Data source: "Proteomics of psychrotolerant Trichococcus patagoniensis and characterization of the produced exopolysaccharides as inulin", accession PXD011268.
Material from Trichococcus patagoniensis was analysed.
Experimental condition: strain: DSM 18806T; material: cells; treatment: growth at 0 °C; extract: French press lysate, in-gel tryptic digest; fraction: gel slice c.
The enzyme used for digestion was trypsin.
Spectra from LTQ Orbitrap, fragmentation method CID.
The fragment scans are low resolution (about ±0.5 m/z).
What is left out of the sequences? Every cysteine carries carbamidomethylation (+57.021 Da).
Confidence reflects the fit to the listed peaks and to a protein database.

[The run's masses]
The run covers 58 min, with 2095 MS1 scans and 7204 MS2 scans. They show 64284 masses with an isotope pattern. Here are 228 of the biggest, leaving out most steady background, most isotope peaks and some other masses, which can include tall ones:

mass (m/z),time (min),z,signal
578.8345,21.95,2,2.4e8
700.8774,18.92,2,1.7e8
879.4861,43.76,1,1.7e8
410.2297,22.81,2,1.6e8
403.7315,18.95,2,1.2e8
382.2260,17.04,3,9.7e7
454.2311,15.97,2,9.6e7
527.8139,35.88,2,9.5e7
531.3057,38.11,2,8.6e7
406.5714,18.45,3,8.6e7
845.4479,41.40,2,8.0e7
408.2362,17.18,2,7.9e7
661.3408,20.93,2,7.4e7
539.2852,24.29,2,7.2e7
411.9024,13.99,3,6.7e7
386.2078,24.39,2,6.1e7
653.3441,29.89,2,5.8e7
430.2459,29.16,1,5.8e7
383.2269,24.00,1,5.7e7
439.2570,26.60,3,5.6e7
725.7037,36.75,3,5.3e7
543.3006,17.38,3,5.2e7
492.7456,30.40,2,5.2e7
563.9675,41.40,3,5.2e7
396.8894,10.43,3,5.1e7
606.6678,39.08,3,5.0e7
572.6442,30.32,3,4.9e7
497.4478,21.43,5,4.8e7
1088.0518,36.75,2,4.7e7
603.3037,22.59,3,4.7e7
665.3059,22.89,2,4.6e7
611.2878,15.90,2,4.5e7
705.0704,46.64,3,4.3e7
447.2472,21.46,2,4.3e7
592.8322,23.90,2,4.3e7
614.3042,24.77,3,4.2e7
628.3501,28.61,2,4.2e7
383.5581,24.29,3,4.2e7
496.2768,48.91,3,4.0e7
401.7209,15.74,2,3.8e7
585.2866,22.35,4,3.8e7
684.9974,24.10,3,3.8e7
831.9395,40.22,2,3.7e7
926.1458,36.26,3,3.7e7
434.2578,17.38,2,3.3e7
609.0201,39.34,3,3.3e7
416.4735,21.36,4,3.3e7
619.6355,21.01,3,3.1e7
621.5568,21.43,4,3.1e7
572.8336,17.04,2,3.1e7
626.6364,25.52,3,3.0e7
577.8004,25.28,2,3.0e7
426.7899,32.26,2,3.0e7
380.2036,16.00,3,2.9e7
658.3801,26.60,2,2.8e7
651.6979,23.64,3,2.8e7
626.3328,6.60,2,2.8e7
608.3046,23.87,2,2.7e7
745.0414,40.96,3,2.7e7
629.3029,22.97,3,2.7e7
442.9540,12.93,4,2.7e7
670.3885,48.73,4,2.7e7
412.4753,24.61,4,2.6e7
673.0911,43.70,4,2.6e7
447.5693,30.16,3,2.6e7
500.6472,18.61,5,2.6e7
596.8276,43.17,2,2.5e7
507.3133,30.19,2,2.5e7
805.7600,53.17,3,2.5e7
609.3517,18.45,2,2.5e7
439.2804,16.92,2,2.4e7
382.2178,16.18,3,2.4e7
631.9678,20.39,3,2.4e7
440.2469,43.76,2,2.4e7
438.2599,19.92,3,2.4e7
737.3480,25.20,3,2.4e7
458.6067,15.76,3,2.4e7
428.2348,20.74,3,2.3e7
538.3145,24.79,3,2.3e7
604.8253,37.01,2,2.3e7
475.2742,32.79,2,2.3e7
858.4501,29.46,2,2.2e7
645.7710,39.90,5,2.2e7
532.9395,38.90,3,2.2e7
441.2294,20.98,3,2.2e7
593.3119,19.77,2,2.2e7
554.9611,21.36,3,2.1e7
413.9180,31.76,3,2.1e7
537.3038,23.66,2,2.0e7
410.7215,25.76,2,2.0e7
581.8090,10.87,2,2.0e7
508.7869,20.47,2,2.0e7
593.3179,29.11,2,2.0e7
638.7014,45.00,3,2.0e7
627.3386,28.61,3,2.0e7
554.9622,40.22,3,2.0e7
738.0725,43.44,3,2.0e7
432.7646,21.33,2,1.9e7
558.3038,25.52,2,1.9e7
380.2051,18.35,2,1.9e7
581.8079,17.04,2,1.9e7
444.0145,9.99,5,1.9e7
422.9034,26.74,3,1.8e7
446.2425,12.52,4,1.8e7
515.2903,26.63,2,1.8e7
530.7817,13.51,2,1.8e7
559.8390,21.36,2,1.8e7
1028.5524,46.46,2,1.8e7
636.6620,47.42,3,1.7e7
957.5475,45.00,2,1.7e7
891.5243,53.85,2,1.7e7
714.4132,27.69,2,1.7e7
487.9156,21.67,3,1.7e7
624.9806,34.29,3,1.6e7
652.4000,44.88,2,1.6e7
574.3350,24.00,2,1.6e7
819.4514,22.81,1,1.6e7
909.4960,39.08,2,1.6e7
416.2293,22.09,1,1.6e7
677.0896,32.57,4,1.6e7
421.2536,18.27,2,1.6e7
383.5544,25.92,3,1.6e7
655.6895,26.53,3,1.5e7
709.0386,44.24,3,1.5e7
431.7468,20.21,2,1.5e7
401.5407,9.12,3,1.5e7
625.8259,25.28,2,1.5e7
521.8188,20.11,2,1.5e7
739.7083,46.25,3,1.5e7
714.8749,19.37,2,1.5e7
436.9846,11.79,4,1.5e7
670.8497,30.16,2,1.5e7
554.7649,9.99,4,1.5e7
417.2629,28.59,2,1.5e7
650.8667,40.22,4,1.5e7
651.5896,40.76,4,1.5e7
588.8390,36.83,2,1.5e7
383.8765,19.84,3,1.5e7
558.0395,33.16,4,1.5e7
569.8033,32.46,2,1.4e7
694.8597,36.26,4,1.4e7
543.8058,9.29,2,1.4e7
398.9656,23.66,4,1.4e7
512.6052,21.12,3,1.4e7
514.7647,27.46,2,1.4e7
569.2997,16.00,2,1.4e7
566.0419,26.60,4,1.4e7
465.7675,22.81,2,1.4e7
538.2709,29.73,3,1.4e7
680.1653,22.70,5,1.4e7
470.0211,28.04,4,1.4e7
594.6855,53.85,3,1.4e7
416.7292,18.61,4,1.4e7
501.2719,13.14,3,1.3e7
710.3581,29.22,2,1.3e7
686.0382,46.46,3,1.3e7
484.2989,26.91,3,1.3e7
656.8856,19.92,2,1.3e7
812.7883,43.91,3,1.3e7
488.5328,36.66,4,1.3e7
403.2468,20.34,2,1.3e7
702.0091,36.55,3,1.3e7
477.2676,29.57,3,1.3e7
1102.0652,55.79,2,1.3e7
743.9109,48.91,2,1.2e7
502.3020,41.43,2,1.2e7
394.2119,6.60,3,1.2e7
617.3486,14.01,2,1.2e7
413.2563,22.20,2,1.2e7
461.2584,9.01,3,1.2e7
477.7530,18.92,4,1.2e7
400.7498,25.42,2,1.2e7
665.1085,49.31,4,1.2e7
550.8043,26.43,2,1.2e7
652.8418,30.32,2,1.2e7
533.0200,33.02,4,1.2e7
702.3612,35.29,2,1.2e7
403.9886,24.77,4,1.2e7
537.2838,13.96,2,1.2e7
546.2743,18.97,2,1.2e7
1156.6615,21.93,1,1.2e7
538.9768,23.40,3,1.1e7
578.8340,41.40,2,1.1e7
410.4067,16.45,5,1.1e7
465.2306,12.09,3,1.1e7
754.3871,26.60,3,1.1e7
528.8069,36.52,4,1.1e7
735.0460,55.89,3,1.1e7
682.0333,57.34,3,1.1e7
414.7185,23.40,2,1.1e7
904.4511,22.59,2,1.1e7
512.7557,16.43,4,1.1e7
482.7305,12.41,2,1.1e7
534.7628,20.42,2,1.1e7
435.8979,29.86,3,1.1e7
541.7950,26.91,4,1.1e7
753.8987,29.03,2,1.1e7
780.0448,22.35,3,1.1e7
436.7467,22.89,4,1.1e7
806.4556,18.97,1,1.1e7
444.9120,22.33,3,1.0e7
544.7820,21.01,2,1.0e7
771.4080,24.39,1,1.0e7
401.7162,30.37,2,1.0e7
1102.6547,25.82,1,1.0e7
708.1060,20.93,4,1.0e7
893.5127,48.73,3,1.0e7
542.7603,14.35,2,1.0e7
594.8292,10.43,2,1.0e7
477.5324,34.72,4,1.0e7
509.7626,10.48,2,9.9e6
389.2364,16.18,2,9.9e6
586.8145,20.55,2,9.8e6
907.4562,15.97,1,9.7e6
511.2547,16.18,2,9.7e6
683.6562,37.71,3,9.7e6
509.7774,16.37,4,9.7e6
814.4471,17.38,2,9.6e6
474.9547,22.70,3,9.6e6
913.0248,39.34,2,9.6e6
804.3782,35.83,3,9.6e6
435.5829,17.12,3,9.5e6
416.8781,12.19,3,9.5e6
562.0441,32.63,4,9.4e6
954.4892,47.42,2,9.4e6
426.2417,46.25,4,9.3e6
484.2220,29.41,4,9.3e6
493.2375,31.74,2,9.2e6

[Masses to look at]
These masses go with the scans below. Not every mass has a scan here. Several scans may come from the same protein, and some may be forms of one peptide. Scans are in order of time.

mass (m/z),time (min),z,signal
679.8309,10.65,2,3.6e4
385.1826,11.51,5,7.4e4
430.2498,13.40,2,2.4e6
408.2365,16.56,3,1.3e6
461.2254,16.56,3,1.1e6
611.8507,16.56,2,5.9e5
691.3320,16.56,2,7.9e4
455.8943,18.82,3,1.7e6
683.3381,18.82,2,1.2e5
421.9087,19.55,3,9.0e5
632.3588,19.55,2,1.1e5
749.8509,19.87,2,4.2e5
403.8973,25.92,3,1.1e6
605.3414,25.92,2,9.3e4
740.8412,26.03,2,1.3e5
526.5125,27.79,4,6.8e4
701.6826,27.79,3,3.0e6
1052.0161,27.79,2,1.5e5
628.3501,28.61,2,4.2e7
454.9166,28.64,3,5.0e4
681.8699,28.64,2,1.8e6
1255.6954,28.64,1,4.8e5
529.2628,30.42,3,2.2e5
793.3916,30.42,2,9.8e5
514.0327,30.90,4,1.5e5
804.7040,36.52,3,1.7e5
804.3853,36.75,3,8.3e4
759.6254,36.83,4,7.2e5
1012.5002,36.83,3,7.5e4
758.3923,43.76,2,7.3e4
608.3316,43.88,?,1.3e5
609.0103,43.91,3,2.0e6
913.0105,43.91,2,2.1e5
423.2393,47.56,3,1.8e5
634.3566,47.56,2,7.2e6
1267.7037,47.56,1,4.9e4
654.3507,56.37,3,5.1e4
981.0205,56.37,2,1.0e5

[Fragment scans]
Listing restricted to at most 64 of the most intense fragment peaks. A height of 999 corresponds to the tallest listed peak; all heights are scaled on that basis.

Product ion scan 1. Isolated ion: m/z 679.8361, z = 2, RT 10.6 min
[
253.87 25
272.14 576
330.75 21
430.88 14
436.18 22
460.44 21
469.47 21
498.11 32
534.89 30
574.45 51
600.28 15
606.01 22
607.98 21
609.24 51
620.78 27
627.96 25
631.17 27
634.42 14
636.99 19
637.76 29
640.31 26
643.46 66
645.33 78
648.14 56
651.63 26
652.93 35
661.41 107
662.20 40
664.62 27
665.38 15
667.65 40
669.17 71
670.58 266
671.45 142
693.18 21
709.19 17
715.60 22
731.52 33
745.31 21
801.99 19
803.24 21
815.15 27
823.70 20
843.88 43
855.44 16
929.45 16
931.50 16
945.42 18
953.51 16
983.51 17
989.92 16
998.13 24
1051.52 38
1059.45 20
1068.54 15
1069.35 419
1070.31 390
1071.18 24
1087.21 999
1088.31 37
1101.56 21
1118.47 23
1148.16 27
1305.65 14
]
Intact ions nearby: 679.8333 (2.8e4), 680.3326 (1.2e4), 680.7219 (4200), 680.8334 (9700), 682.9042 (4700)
What it could be:
1. QEEKTDQIDPR (prob. 65%)
2. something else (prob. 35%)
Protein: Nucleic acid-binding protein (C8U37_101108, A0A2T5IR17), if the peptide is right
Peak labels: 272.14: y2, 498.11: b4-NH3, 670.58: p-H2O²⁺, 1069.35: b9-H2O, 1087.21: b9, 1088.31: b9 iso1, 1101.56: y9

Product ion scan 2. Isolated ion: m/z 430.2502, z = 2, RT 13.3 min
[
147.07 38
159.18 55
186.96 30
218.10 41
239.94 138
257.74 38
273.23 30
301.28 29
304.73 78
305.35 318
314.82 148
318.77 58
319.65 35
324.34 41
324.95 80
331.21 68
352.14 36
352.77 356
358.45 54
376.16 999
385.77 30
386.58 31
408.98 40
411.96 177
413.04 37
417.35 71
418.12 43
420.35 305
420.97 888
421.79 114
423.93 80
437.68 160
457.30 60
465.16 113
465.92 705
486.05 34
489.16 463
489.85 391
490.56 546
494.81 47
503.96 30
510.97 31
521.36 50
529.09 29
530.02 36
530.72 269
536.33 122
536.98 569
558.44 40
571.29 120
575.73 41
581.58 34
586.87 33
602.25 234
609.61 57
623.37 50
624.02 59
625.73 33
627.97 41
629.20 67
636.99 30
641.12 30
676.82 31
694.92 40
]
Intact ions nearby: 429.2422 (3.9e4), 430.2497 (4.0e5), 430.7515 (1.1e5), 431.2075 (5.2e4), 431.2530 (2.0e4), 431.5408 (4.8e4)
What it could be:
1. EQIIASAK (prob. 99%)
Protein: Glutamine synthetase (C8U37_111101, A0A2T5IJL2)
Peak labels: 147.07: y1, 218.10: y2, 239.94: b2-H2O, 305.35: y3, 376.16: y4, 420.97: p-H2O²⁺, 489.16: y5, 602.25: y6

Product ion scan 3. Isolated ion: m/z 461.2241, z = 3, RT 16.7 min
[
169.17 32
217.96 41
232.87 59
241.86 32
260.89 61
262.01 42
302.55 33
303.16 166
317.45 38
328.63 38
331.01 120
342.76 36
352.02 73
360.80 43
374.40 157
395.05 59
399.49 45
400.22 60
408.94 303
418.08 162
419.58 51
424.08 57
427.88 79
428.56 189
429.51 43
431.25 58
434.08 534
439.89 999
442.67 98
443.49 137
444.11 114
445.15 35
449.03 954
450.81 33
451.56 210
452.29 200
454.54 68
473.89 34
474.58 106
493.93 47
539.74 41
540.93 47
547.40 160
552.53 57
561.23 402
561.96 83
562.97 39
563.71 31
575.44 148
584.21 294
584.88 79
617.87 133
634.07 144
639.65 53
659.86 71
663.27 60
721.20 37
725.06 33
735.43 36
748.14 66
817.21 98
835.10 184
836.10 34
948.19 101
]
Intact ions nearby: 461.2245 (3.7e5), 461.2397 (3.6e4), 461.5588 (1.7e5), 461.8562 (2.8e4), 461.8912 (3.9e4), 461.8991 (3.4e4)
What it could be:
1. M(+15.99)IDRESSLMQR (prob. 99%)
Protein: Nucleic acid-binding protein (C8U37_101108, A0A2T5IR17)
Peak labels: 232.87: a2, 260.89: b2, 303.16: y2, 331.01: b5²⁺, 374.40: b6²⁺ or y9³⁺, 408.94: b7-H2O²⁺, 418.08: b7²⁺, 434.08: y3, 474.58: b8²⁺, 561.23: y9²⁺, 617.87: y10²⁺, 634.07: y5, 721.20: y6, 748.14: b6, 817.21: b7-H2O, 835.10: b7, 836.10: b7 iso1, 948.19: b8

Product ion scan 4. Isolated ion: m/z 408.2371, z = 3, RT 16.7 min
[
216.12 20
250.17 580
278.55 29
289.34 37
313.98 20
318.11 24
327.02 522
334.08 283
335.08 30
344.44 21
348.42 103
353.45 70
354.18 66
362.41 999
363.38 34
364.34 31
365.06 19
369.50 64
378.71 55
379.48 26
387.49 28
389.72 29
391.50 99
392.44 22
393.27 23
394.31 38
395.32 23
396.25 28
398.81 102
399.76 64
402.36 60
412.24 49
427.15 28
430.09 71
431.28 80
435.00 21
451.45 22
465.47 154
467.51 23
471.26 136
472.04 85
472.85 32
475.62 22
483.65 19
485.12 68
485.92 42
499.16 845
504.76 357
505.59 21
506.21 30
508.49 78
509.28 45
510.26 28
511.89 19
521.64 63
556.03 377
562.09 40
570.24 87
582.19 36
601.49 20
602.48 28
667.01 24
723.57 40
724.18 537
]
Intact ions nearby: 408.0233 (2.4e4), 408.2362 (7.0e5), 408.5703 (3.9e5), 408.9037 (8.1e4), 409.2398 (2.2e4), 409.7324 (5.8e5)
What it could be:
1. NKLEAPAPINR (prob. 98%)
Protein: Glutamine synthetase (C8U37_111101, A0A2T5IJL2)
Peak labels: 250.17: y4²⁺, 327.02: b6²⁺, 334.08: y6²⁺, 362.41: b7²⁺, 485.12: b4, 499.16: y4, 556.03: b5, 570.24: y5, 724.18: b7

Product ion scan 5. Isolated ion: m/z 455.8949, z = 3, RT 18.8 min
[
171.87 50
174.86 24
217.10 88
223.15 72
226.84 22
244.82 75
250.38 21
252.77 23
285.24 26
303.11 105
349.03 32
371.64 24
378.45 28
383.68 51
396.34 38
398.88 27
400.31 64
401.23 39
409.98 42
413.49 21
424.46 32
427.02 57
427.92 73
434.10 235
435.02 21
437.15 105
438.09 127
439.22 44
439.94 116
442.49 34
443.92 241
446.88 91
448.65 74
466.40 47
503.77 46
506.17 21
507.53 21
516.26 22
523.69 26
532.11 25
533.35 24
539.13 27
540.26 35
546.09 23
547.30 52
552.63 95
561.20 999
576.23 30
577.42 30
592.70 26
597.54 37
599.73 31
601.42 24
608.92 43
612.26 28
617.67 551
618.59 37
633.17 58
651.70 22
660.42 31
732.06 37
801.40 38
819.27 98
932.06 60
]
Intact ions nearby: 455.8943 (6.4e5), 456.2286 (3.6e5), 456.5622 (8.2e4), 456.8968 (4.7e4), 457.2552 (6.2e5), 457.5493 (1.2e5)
Compared with scan 3, this peptide measures about 15.99 Da lighter. The peaks in common include scan 3's y2, y3, y9²⁺ and y10²⁺. Moved by the same mass: scan 3's b7 to 819.27.
What it could be:
1. MIDRESSLMQR (prob. 99%)
Protein: Nucleic acid-binding protein (C8U37_101108, A0A2T5IR17)
Peak labels: 217.10: a2, 303.11: y2, 434.10: y3, 435.02: y3 iso1, 503.77: y8²⁺, 516.26: b4, 547.30: y4, 552.63: y9-NH3²⁺ or y9-H2O²⁺, 561.20: y9²⁺, 617.67: y10²⁺, 819.27: b7

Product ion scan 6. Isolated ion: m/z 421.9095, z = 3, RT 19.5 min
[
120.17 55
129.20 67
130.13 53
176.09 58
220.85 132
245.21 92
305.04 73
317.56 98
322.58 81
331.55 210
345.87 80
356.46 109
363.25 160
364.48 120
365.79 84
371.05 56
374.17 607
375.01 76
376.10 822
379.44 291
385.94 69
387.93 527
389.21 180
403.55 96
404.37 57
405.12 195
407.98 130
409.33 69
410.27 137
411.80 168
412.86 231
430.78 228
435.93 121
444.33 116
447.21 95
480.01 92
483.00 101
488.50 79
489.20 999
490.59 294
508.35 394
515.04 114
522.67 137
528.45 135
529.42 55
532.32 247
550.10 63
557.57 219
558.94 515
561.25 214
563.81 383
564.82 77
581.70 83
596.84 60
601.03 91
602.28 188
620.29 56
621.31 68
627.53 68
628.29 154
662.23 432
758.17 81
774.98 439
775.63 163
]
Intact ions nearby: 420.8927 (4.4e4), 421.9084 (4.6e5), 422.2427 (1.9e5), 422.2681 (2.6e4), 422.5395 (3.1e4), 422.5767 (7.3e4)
Relative to scan 2, this peptide measures about 404.22 Da heavier. The peaks in common include that scan's y3, y4, y5 and y6.
What it could be:
1. FTREQIIASAK (prob. 99%)
Protein: Glutamine synthetase (C8U37_111101, A0A2T5IJL2)
Peak labels: 245.21: y5²⁺, 305.04: y3, 322.58: b5-H2O²⁺, 331.55: b5²⁺, 365.79: y7²⁺, 376.10: y4, 387.93: b6²⁺, 405.12: b3, 489.20: y5, 508.35: y9²⁺, 558.94: y10²⁺, 602.28: y6, 662.23: b5

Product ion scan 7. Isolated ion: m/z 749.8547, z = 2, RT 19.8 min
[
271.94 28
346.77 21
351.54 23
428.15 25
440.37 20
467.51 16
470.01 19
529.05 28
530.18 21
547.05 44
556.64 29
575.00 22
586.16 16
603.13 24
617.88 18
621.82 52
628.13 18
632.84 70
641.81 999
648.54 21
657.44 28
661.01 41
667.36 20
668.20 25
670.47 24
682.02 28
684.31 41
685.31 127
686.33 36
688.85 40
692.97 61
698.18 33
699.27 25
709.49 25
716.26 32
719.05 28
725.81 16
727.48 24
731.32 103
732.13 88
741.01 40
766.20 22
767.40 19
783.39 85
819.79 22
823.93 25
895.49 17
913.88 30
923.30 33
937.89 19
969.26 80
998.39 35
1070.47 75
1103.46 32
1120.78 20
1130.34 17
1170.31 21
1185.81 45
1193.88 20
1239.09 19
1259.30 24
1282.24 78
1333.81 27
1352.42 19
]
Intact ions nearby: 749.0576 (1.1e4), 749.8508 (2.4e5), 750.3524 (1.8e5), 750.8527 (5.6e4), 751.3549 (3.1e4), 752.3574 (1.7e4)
What it could be:
1. TDPDTGETYTSAIK (prob. 99%)
Protein: trans-2-enoyl-CoA reductase (NAD(+)) (C8U37_11826, A0A2T5IEH6)
Peak labels: 641.81: y12²⁺, 698.18: b7-H2O, 716.26: b7, 783.39: y7, 1070.47: y10

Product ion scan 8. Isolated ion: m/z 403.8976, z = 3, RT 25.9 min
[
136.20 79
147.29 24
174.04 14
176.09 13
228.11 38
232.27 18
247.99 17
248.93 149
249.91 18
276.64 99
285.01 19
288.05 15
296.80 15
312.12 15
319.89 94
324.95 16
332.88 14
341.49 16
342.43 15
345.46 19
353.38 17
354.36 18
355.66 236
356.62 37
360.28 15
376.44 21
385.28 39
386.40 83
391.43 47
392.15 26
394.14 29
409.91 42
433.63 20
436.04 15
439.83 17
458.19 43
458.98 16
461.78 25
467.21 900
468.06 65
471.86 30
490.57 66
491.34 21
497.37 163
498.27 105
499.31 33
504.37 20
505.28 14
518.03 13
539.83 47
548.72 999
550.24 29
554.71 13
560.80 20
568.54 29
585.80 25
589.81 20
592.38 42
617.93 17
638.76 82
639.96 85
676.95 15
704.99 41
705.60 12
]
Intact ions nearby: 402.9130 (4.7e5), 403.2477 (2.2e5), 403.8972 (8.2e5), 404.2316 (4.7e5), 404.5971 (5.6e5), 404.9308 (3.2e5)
What it could be:
1. IYDLLTSKEK (prob. 99%)
Protein: Exopolysaccharide biosynthesis polyprenyl glycosylphosphotransferase (C8U37_106172, A0A2T5IMJ7)
Peak labels: 136.20: imm Y, 147.29: y1, 386.40: y3-H2O, 392.15: b3, 409.91: y7²⁺, 467.21: y8²⁺, 548.72: y9²⁺, 592.38: y5

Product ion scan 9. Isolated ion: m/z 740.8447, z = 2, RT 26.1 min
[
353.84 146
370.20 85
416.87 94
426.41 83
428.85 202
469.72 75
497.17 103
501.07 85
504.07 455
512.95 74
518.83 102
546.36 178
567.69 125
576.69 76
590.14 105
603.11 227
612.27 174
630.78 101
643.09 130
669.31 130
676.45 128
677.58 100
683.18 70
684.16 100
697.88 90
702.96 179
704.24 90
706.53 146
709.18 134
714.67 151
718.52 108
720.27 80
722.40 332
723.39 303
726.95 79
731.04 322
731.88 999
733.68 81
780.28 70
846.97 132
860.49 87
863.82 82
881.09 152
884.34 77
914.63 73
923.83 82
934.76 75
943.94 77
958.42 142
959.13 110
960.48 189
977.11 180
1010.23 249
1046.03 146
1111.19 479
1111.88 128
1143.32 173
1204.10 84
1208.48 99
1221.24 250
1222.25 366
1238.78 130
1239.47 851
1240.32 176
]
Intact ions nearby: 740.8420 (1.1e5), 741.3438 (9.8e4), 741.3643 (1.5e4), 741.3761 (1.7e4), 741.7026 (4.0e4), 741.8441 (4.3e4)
What it could be:
1. IQQTEDYVSGHFG (prob. 99%)
Protein: Phosphate ABC transporter ATP-binding protein (PhoT family) (C8U37_106145, A0A2T5IMF4)
Peak labels: 370.20: b3, 416.87: y4, 504.07: y5, 603.11: y6, 684.16: y12²⁺, 731.88: p-H2O²⁺, 881.09: y8, 977.11: b8, 1010.23: y9, 1111.19: y10, 1239.47: y11

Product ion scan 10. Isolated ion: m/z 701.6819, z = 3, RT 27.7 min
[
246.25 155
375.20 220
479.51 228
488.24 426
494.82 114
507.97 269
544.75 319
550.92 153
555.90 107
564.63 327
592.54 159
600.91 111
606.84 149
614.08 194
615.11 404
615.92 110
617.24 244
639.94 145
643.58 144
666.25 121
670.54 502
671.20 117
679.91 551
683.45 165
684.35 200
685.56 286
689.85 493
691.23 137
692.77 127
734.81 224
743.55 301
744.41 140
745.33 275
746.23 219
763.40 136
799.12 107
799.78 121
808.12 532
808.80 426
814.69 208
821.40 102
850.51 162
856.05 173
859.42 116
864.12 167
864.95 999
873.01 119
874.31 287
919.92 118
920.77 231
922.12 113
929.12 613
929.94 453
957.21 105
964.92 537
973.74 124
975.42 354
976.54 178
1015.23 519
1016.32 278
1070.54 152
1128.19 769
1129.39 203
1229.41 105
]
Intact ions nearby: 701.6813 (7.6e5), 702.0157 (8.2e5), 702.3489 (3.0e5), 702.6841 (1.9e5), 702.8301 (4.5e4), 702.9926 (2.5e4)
What it could be:
1. GVDESEREILTEQEIEAR (prob. 99%)
Protein: Exopolysaccharide biosynthesis polyprenyl glycosylphosphotransferase (C8U37_106172, A0A2T5IMJ7)
Peak labels: 246.25: y2, 375.20: y3, 488.24: y4 or b5, 544.75: y9²⁺, 555.90: b10-H2O²⁺, 564.63: b10²⁺, 615.11: b11²⁺, 617.24: y5 or b6, 666.25: y11²⁺, 679.91: b12²⁺, 734.81: b13-H2O²⁺ or y12-H2O²⁺, 743.55: y12²⁺ or b13²⁺, 745.33: y6, 808.12: y13²⁺ or b14²⁺, 856.05: b15-H2O²⁺, 864.95: b15²⁺, 874.31: y7, 929.12: b16²⁺, 964.92: b17²⁺, 975.42: y8, 976.54: y8 iso1, 1229.41: b11

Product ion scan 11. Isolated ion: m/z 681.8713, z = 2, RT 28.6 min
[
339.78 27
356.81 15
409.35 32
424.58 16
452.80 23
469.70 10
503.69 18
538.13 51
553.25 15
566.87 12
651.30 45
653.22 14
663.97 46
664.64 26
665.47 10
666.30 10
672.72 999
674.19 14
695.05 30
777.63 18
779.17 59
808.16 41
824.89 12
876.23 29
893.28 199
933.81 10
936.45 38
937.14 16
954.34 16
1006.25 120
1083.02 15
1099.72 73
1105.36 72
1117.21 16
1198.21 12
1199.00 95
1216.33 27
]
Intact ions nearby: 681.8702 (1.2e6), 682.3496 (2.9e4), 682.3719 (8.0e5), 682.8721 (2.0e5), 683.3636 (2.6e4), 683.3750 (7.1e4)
What it could be:
1. QEVLNQIEYVK (prob. 99%)
Protein: trans-2-enoyl-CoA reductase (NAD(+)) (C8U37_11826, A0A2T5IEH6)
Peak labels: 339.78: b3-NH3, 538.13: y4, 651.30: y5, 672.72: p-H2O²⁺, 695.05: b6-NH3, 779.17: y6, 808.16: b7-NH3, 876.23: y7-NH3, 893.28: y7, 936.45: b8-H2O, 1006.25: y8, 1105.36: y9

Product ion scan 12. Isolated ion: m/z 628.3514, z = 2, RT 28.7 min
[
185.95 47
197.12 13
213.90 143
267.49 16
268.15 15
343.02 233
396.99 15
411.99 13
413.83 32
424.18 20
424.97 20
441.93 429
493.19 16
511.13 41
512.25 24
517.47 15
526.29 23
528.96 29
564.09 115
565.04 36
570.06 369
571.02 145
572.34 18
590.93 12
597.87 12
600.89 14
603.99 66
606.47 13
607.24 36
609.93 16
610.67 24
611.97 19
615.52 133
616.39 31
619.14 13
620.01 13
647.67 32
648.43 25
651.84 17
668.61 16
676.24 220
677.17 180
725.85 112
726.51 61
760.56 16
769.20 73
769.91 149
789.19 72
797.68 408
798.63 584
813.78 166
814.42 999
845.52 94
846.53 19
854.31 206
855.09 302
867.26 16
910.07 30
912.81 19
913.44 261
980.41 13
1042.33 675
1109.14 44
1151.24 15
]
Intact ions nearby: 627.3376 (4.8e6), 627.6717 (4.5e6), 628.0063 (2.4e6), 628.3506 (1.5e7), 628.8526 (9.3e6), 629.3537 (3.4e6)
What it could be:
1. NVEVPISQLEK (prob. 99%)
Protein: Glutamine synthetase (C8U37_111101, A0A2T5IJL2)
Peak labels: 185.95: a2, 213.90: b2, 343.02: b3, 424.97: b4-NH3, 441.93: b4, 511.13: a5, 603.99: y5, 814.42: y7, 913.44: y8, 1042.33: y9

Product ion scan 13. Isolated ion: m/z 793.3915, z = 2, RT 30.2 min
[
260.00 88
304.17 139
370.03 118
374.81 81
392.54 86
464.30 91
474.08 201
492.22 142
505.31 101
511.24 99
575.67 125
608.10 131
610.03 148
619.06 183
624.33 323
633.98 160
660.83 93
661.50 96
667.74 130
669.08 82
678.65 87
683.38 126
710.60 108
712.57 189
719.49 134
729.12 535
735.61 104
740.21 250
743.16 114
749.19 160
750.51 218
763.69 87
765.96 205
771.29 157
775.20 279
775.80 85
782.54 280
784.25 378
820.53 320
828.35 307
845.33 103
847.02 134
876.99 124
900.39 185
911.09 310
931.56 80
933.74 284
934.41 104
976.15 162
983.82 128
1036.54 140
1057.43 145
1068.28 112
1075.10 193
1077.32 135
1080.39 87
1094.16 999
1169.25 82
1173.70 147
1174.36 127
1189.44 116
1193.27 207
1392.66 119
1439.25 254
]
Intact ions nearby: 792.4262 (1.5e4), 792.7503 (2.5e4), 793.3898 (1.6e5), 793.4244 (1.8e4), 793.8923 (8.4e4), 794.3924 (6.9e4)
What it could be:
1. GYTAVCNPIVNSYK (prob. 99%)
Protein: Glutamine synthetase (C8U37_111101, A0A2T5IJL2)
Peak labels: 374.81: b4-H2O, 610.03: y5, 633.98: b6-H2O, 683.38: y12²⁺, 765.96: b7, 784.25: p-H2O²⁺, 820.53: y7, 934.41: y8, 976.15: b9, 1075.10: b10, 1094.16: y9, 1189.44: b11, 1193.27: y10, 1439.25: b13

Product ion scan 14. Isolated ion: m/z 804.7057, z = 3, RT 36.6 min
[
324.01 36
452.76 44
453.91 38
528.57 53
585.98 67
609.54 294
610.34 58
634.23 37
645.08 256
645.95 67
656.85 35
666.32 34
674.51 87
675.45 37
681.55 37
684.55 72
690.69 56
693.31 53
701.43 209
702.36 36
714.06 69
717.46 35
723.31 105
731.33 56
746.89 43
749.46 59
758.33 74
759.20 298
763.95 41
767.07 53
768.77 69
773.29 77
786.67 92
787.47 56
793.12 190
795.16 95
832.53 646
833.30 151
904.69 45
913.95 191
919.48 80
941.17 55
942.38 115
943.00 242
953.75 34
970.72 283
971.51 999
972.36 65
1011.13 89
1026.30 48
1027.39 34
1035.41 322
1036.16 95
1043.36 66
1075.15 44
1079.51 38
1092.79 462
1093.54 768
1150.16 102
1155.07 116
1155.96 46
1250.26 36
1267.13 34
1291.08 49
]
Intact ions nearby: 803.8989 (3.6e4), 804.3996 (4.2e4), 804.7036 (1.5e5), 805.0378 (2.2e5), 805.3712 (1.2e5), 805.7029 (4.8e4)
What it could be:
1. LNDQ(+0.98)GGYFDLAPTDLGENCRR (prob. 55%)
2. LN(+0.98)DQGGYFDLAPTDLGENCRR (prob. 20%)
3. something else (prob. 25%)
Protein: Glutamine synthetase (C8U37_111101, A0A2T5IJL2), if the peptide is right
Peak labels (top candidate): 452.76: y7²⁺, 609.54: y10²⁺, 645.08: y11²⁺, 701.43: y12²⁺, 731.33: b7-H2O, 749.46: b7, 759.20: y13²⁺, 773.29: y6-H2O, 832.53: y14²⁺, 913.95: y15²⁺, 942.38: y16²⁺, 970.72: y17²⁺, 1035.41: y18²⁺, 1092.79: y19²⁺, 1150.16: y20²⁺

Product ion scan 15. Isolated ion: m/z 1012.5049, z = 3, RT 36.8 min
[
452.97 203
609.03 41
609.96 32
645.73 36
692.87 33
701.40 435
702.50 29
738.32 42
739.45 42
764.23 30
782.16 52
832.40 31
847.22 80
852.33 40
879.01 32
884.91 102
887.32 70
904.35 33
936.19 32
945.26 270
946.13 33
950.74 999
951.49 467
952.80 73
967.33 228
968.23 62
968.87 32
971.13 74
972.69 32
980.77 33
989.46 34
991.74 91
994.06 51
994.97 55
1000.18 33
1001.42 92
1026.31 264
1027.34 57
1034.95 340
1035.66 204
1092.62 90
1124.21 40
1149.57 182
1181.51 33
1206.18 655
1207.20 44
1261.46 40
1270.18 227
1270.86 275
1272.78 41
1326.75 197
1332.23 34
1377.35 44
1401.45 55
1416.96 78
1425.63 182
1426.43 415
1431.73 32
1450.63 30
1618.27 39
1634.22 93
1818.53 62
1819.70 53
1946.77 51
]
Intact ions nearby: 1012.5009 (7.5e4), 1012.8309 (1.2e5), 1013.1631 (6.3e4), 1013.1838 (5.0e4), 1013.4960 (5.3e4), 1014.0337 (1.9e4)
What it could be:
1. GQPTLKLNDQGGYFDLAPTDLGENCRR (prob. 99%)
Protein: Glutamine synthetase (C8U37_111101, A0A2T5IJL2)
Peak labels: 452.97: y7²⁺, 701.40: y12²⁺, 738.32: b7, 832.40: y14²⁺, 847.22: y22³⁺, 852.33: b8, 884.91: y23³⁺, 887.32: y7-NH3, 904.35: y7, 945.26: y25-NH3³⁺ or y25-H2O³⁺, 967.33: b9, 968.23: b9 iso1, 971.13: y17²⁺, 1000.18: b19-H2O²⁺, 1001.42: y8-H2O, 1026.31: y18-H2O²⁺ or y18-NH3²⁺, 1034.95: y18²⁺, 1092.62: y19²⁺, 1149.57: y20²⁺, 1206.18: y21²⁺, 1270.18: y22²⁺, 1326.75: y23²⁺, 1377.35: y24²⁺, 1425.63: y25²⁺

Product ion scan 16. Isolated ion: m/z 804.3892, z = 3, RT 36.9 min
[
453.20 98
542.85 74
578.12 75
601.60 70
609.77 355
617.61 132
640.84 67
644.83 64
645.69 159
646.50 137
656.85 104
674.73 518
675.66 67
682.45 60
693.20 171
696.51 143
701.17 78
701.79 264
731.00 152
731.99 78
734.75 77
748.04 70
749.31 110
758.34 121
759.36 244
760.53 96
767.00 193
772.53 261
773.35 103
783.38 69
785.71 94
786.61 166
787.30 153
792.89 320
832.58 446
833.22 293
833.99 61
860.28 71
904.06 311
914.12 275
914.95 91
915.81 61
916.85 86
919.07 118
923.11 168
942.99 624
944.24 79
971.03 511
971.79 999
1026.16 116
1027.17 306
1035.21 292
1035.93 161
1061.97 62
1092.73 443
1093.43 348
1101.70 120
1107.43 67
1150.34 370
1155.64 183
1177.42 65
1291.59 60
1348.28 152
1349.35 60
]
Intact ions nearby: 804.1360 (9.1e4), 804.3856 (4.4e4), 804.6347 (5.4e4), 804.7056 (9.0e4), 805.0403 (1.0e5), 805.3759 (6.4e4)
Against scan 15, this peptide measures about 624.35 Da lighter. The peaks in common include scan 15's y12²⁺, y14²⁺, y17²⁺, y18²⁺ and y19²⁺.
What it could be:
1. LNDQGGYFDLAPTDLGENCRR (prob. 90%)
Protein: Glutamine synthetase (C8U37_111101, A0A2T5IJL2)
Peak labels: 453.20: b4-H2O or y7²⁺, 609.77: y10²⁺ or y15³⁺, 644.83: y11²⁺, 701.79: y12²⁺, 759.36: y13²⁺, 767.00: y20³⁺, 832.58: y14²⁺, 904.06: b17²⁺, 914.12: y15²⁺, 971.03: y17²⁺, 1026.16: y18-H2O²⁺, 1035.21: y18²⁺, 1092.73: y19²⁺, 1177.42: b11-NH3, 1291.59: b12

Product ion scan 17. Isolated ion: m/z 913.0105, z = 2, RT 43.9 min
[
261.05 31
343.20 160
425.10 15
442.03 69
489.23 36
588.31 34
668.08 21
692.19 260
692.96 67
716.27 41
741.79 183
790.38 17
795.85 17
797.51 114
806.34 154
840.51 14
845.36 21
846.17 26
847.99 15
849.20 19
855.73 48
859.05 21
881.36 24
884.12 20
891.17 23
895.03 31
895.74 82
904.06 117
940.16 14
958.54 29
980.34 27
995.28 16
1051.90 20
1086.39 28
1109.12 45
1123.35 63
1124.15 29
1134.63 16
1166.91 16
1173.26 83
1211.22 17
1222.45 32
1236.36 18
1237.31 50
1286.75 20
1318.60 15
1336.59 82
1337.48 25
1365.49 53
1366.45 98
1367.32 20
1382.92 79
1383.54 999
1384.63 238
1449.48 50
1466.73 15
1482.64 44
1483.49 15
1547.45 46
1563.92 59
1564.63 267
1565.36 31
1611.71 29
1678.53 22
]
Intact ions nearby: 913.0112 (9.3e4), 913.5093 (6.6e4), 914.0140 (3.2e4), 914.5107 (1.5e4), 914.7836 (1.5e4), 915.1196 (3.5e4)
Against scan 12, the neutral mass is about 569.32 Da heavier. The peaks in common include scan 12's b3 and b4. Moved by the same mass: that scan's y5 to 1173.26 (y10 here), y7 to 1383.54 (y12 here), y8 to 1482.64 (y13 here), y9 to 1611.71 (y14 here).
What it could be:
1. NVEVPISQLEKVLDNK (prob. 99%)
Protein: Glutamine synthetase (C8U37_111101, A0A2T5IJL2)
Peak labels: 261.05: y2, 343.20: b3, 442.03: b4, 489.23: y4, 588.31: y5, 692.19: y12²⁺, 716.27: y6, 741.79: y13²⁺, 797.51: y14-H2O²⁺, 806.34: y14²⁺, 845.36: y7, 849.20: b8-H2O, 855.73: y15²⁺, 904.06: p-H2O²⁺, 958.54: y8, 980.34: b9, 1086.39: y9, 1173.26: y10, 1237.31: b11, 1318.60: b12-H2O, 1336.59: b12, 1337.48: b12 iso1, 1365.49: y12-H2O, 1366.45: y12-NH3, 1367.32: y12-NH3 iso1, 1383.54: y12, 1384.63: y12 iso1, 1449.48: b13, 1482.64: y13, 1483.49: y13 iso1, 1564.63: b14, 1611.71: y14, 1678.53: b15

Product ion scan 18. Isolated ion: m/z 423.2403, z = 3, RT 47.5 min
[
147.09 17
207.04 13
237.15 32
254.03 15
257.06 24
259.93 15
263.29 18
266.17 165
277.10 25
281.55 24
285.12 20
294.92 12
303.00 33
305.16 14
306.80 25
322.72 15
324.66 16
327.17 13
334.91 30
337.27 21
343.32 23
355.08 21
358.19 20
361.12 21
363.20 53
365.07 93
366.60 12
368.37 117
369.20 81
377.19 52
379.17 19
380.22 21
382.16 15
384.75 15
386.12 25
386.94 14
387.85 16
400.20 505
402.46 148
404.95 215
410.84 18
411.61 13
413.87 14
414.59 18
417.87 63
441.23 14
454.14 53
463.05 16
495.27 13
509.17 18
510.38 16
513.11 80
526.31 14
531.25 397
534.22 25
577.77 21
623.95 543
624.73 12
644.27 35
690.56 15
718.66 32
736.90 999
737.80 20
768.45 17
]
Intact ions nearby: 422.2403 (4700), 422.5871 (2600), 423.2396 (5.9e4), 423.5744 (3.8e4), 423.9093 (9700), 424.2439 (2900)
What it could be:
1. LM(+15.99)FTDILGTIK (prob. 99%)
Protein: Glutamine synthetase (C8U37_111101, A0A2T5IJL2)
Peak labels: 266.17: y5²⁺, 361.12: y3, 380.22: y7²⁺, 417.87: y4, 454.14: b8²⁺, 513.11: y5-H2O, 531.25: y5, 577.77: y10²⁺, 623.95: b5, 644.27: y6, 736.90: b6, 737.80: b6 iso1

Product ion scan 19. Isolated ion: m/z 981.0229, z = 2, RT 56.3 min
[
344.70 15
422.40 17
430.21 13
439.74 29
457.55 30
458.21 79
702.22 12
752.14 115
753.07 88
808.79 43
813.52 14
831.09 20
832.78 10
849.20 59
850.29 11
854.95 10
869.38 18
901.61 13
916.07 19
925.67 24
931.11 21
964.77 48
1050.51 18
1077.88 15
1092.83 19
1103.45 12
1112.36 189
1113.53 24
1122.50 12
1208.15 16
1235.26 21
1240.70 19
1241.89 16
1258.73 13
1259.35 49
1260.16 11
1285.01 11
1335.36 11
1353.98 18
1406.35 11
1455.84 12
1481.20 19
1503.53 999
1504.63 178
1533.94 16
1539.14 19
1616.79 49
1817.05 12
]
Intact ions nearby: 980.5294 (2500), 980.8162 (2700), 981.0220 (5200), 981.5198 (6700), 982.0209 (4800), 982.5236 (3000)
What it could be:
1. ASSVIPFFPVYCIGLYK (prob. 99%)
Protein: trans-2-enoyl-CoA reductase (NAD(+)) (C8U37_11826, A0A2T5IEH6)
Peak labels: 458.21: b5, 752.14: y12²⁺, 808.79: y13²⁺, 831.09: b8-H2O, 849.20: b8, 850.29: b8 iso1, 1112.36: y9, 1113.53: y9 iso1, 1259.35: y10, 1260.16: y10 iso1, 1503.53: y12, 1504.63: y12 iso1, 1616.79: y13

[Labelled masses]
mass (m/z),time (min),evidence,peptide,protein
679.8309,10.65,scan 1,QEEKTDQIDPR (uncertain),"Nucleic acid-binding protein (A0A2T5IR17), if the peptide is right"
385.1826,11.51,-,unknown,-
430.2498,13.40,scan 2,EQIIASAK,Glutamine synthetase (A0A2T5IJL2)
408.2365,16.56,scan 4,NKLEAPAPINR,Glutamine synthetase (A0A2T5IJL2)
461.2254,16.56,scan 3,M(+15.99)IDRESSLMQR,Nucleic acid-binding protein (A0A2T5IR17)
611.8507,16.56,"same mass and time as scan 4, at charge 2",NKLEAPAPINR,Glutamine synthetase (A0A2T5IJL2)
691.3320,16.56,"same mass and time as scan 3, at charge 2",M(+15.99)IDRESSLMQR,Nucleic acid-binding protein (A0A2T5IR17)
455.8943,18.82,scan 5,MIDRESSLMQR,Nucleic acid-binding protein (A0A2T5IR17)
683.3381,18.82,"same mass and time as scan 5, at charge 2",MIDRESSLMQR,Nucleic acid-binding protein (A0A2T5IR17)
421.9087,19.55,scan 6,FTREQIIASAK,Glutamine synthetase (A0A2T5IJL2)
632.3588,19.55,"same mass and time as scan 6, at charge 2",FTREQIIASAK,Glutamine synthetase (A0A2T5IJL2)
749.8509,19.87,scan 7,TDPDTGETYTSAIK,trans-2-enoyl-CoA reductase (NAD(+)) (A0A2T5IEH6)
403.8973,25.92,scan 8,IYDLLTSKEK,Exopolysaccharide biosynthesis polyprenyl glycosylphosphotransferase (A0A2T5IMJ7)
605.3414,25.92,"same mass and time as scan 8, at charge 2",IYDLLTSKEK,Exopolysaccharide biosynthesis polyprenyl glycosylphosphotransferase (A0A2T5IMJ7)
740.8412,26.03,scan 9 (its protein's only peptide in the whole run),IQQTEDYVSGHFG,Phosphate ABC transporter ATP-binding protein (PhoT family) (A0A2T5IMF4) (rests on one peptide)
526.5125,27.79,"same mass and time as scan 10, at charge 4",GVDESEREILTEQEIEAR,Exopolysaccharide biosynthesis polyprenyl glycosylphosphotransferase (A0A2T5IMJ7)
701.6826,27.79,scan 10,GVDESEREILTEQEIEAR,Exopolysaccharide biosynthesis polyprenyl glycosylphosphotransferase (A0A2T5IMJ7)
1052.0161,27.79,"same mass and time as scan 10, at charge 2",GVDESEREILTEQEIEAR,Exopolysaccharide biosynthesis polyprenyl glycosylphosphotransferase (A0A2T5IMJ7)
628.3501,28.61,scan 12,NVEVPISQLEK,Glutamine synthetase (A0A2T5IJL2)
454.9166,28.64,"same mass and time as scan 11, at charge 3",QEVLNQIEYVK,trans-2-enoyl-CoA reductase (NAD(+)) (A0A2T5IEH6)
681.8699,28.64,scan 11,QEVLNQIEYVK,trans-2-enoyl-CoA reductase (NAD(+)) (A0A2T5IEH6)
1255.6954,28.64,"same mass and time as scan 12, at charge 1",NVEVPISQLEK,Glutamine synthetase (A0A2T5IJL2)
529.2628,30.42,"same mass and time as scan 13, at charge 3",GYTAVCNPIVNSYK,Glutamine synthetase (A0A2T5IJL2)
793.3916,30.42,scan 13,GYTAVCNPIVNSYK,Glutamine synthetase (A0A2T5IJL2)
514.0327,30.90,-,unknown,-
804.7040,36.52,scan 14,LNDQ(+0.98)GGYFDLAPTDLGENCRR (uncertain),"Glutamine synthetase (A0A2T5IJL2), if the peptide is right"
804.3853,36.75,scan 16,LNDQGGYFDLAPTDLGENCRR,Glutamine synthetase (A0A2T5IJL2)
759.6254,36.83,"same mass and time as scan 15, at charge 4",GQPTLKLNDQGGYFDLAPTDLGENCRR,Glutamine synthetase (A0A2T5IJL2)
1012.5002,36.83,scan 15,GQPTLKLNDQGGYFDLAPTDLGENCRR,Glutamine synthetase (A0A2T5IJL2)
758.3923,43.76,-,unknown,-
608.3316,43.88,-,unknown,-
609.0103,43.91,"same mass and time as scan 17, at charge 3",NVEVPISQLEKVLDNK,Glutamine synthetase (A0A2T5IJL2)
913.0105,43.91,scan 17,NVEVPISQLEKVLDNK,Glutamine synthetase (A0A2T5IJL2)
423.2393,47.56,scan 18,LM(+15.99)FTDILGTIK,Glutamine synthetase (A0A2T5IJL2)
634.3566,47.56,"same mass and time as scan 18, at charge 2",LM(+15.99)FTDILGTIK,Glutamine synthetase (A0A2T5IJL2)
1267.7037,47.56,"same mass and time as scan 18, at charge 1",LM(+15.99)FTDILGTIK,Glutamine synthetase (A0A2T5IJL2)
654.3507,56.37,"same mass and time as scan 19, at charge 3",ASSVIPFFPVYCIGLYK,trans-2-enoyl-CoA reductase (NAD(+)) (A0A2T5IEH6)
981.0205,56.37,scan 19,ASSVIPFFPVYCIGLYK,trans-2-enoyl-CoA reductase (NAD(+)) (A0A2T5IEH6)

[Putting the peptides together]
- Scans 2, 4, 6, 12, 13, 15, 16, 17 and 18: 9 peptides of Glutamine synthetase (C8U37_111101, A0A2T5IJL2). These scans cover residues 4-14, 23-49, 144-170, 284-297 and 360-370 of its 444 residues. Scan 14 may belong here too.
- Scans 7, 11 and 19: 3 peptides of trans-2-enoyl-CoA reductase (NAD(+)) (C8U37_11826, A0A2T5IEH6). These scans cover residues 23-33, 147-160 and 279-295 of its 398 residues.
- Scans 8 and 10: 2 peptides of Exopolysaccharide biosynthesis polyprenyl glycosylphosphotransferase (C8U37_106172, A0A2T5IMJ7). These scans cover residues 203-212 and 441-458 of its 464 residues.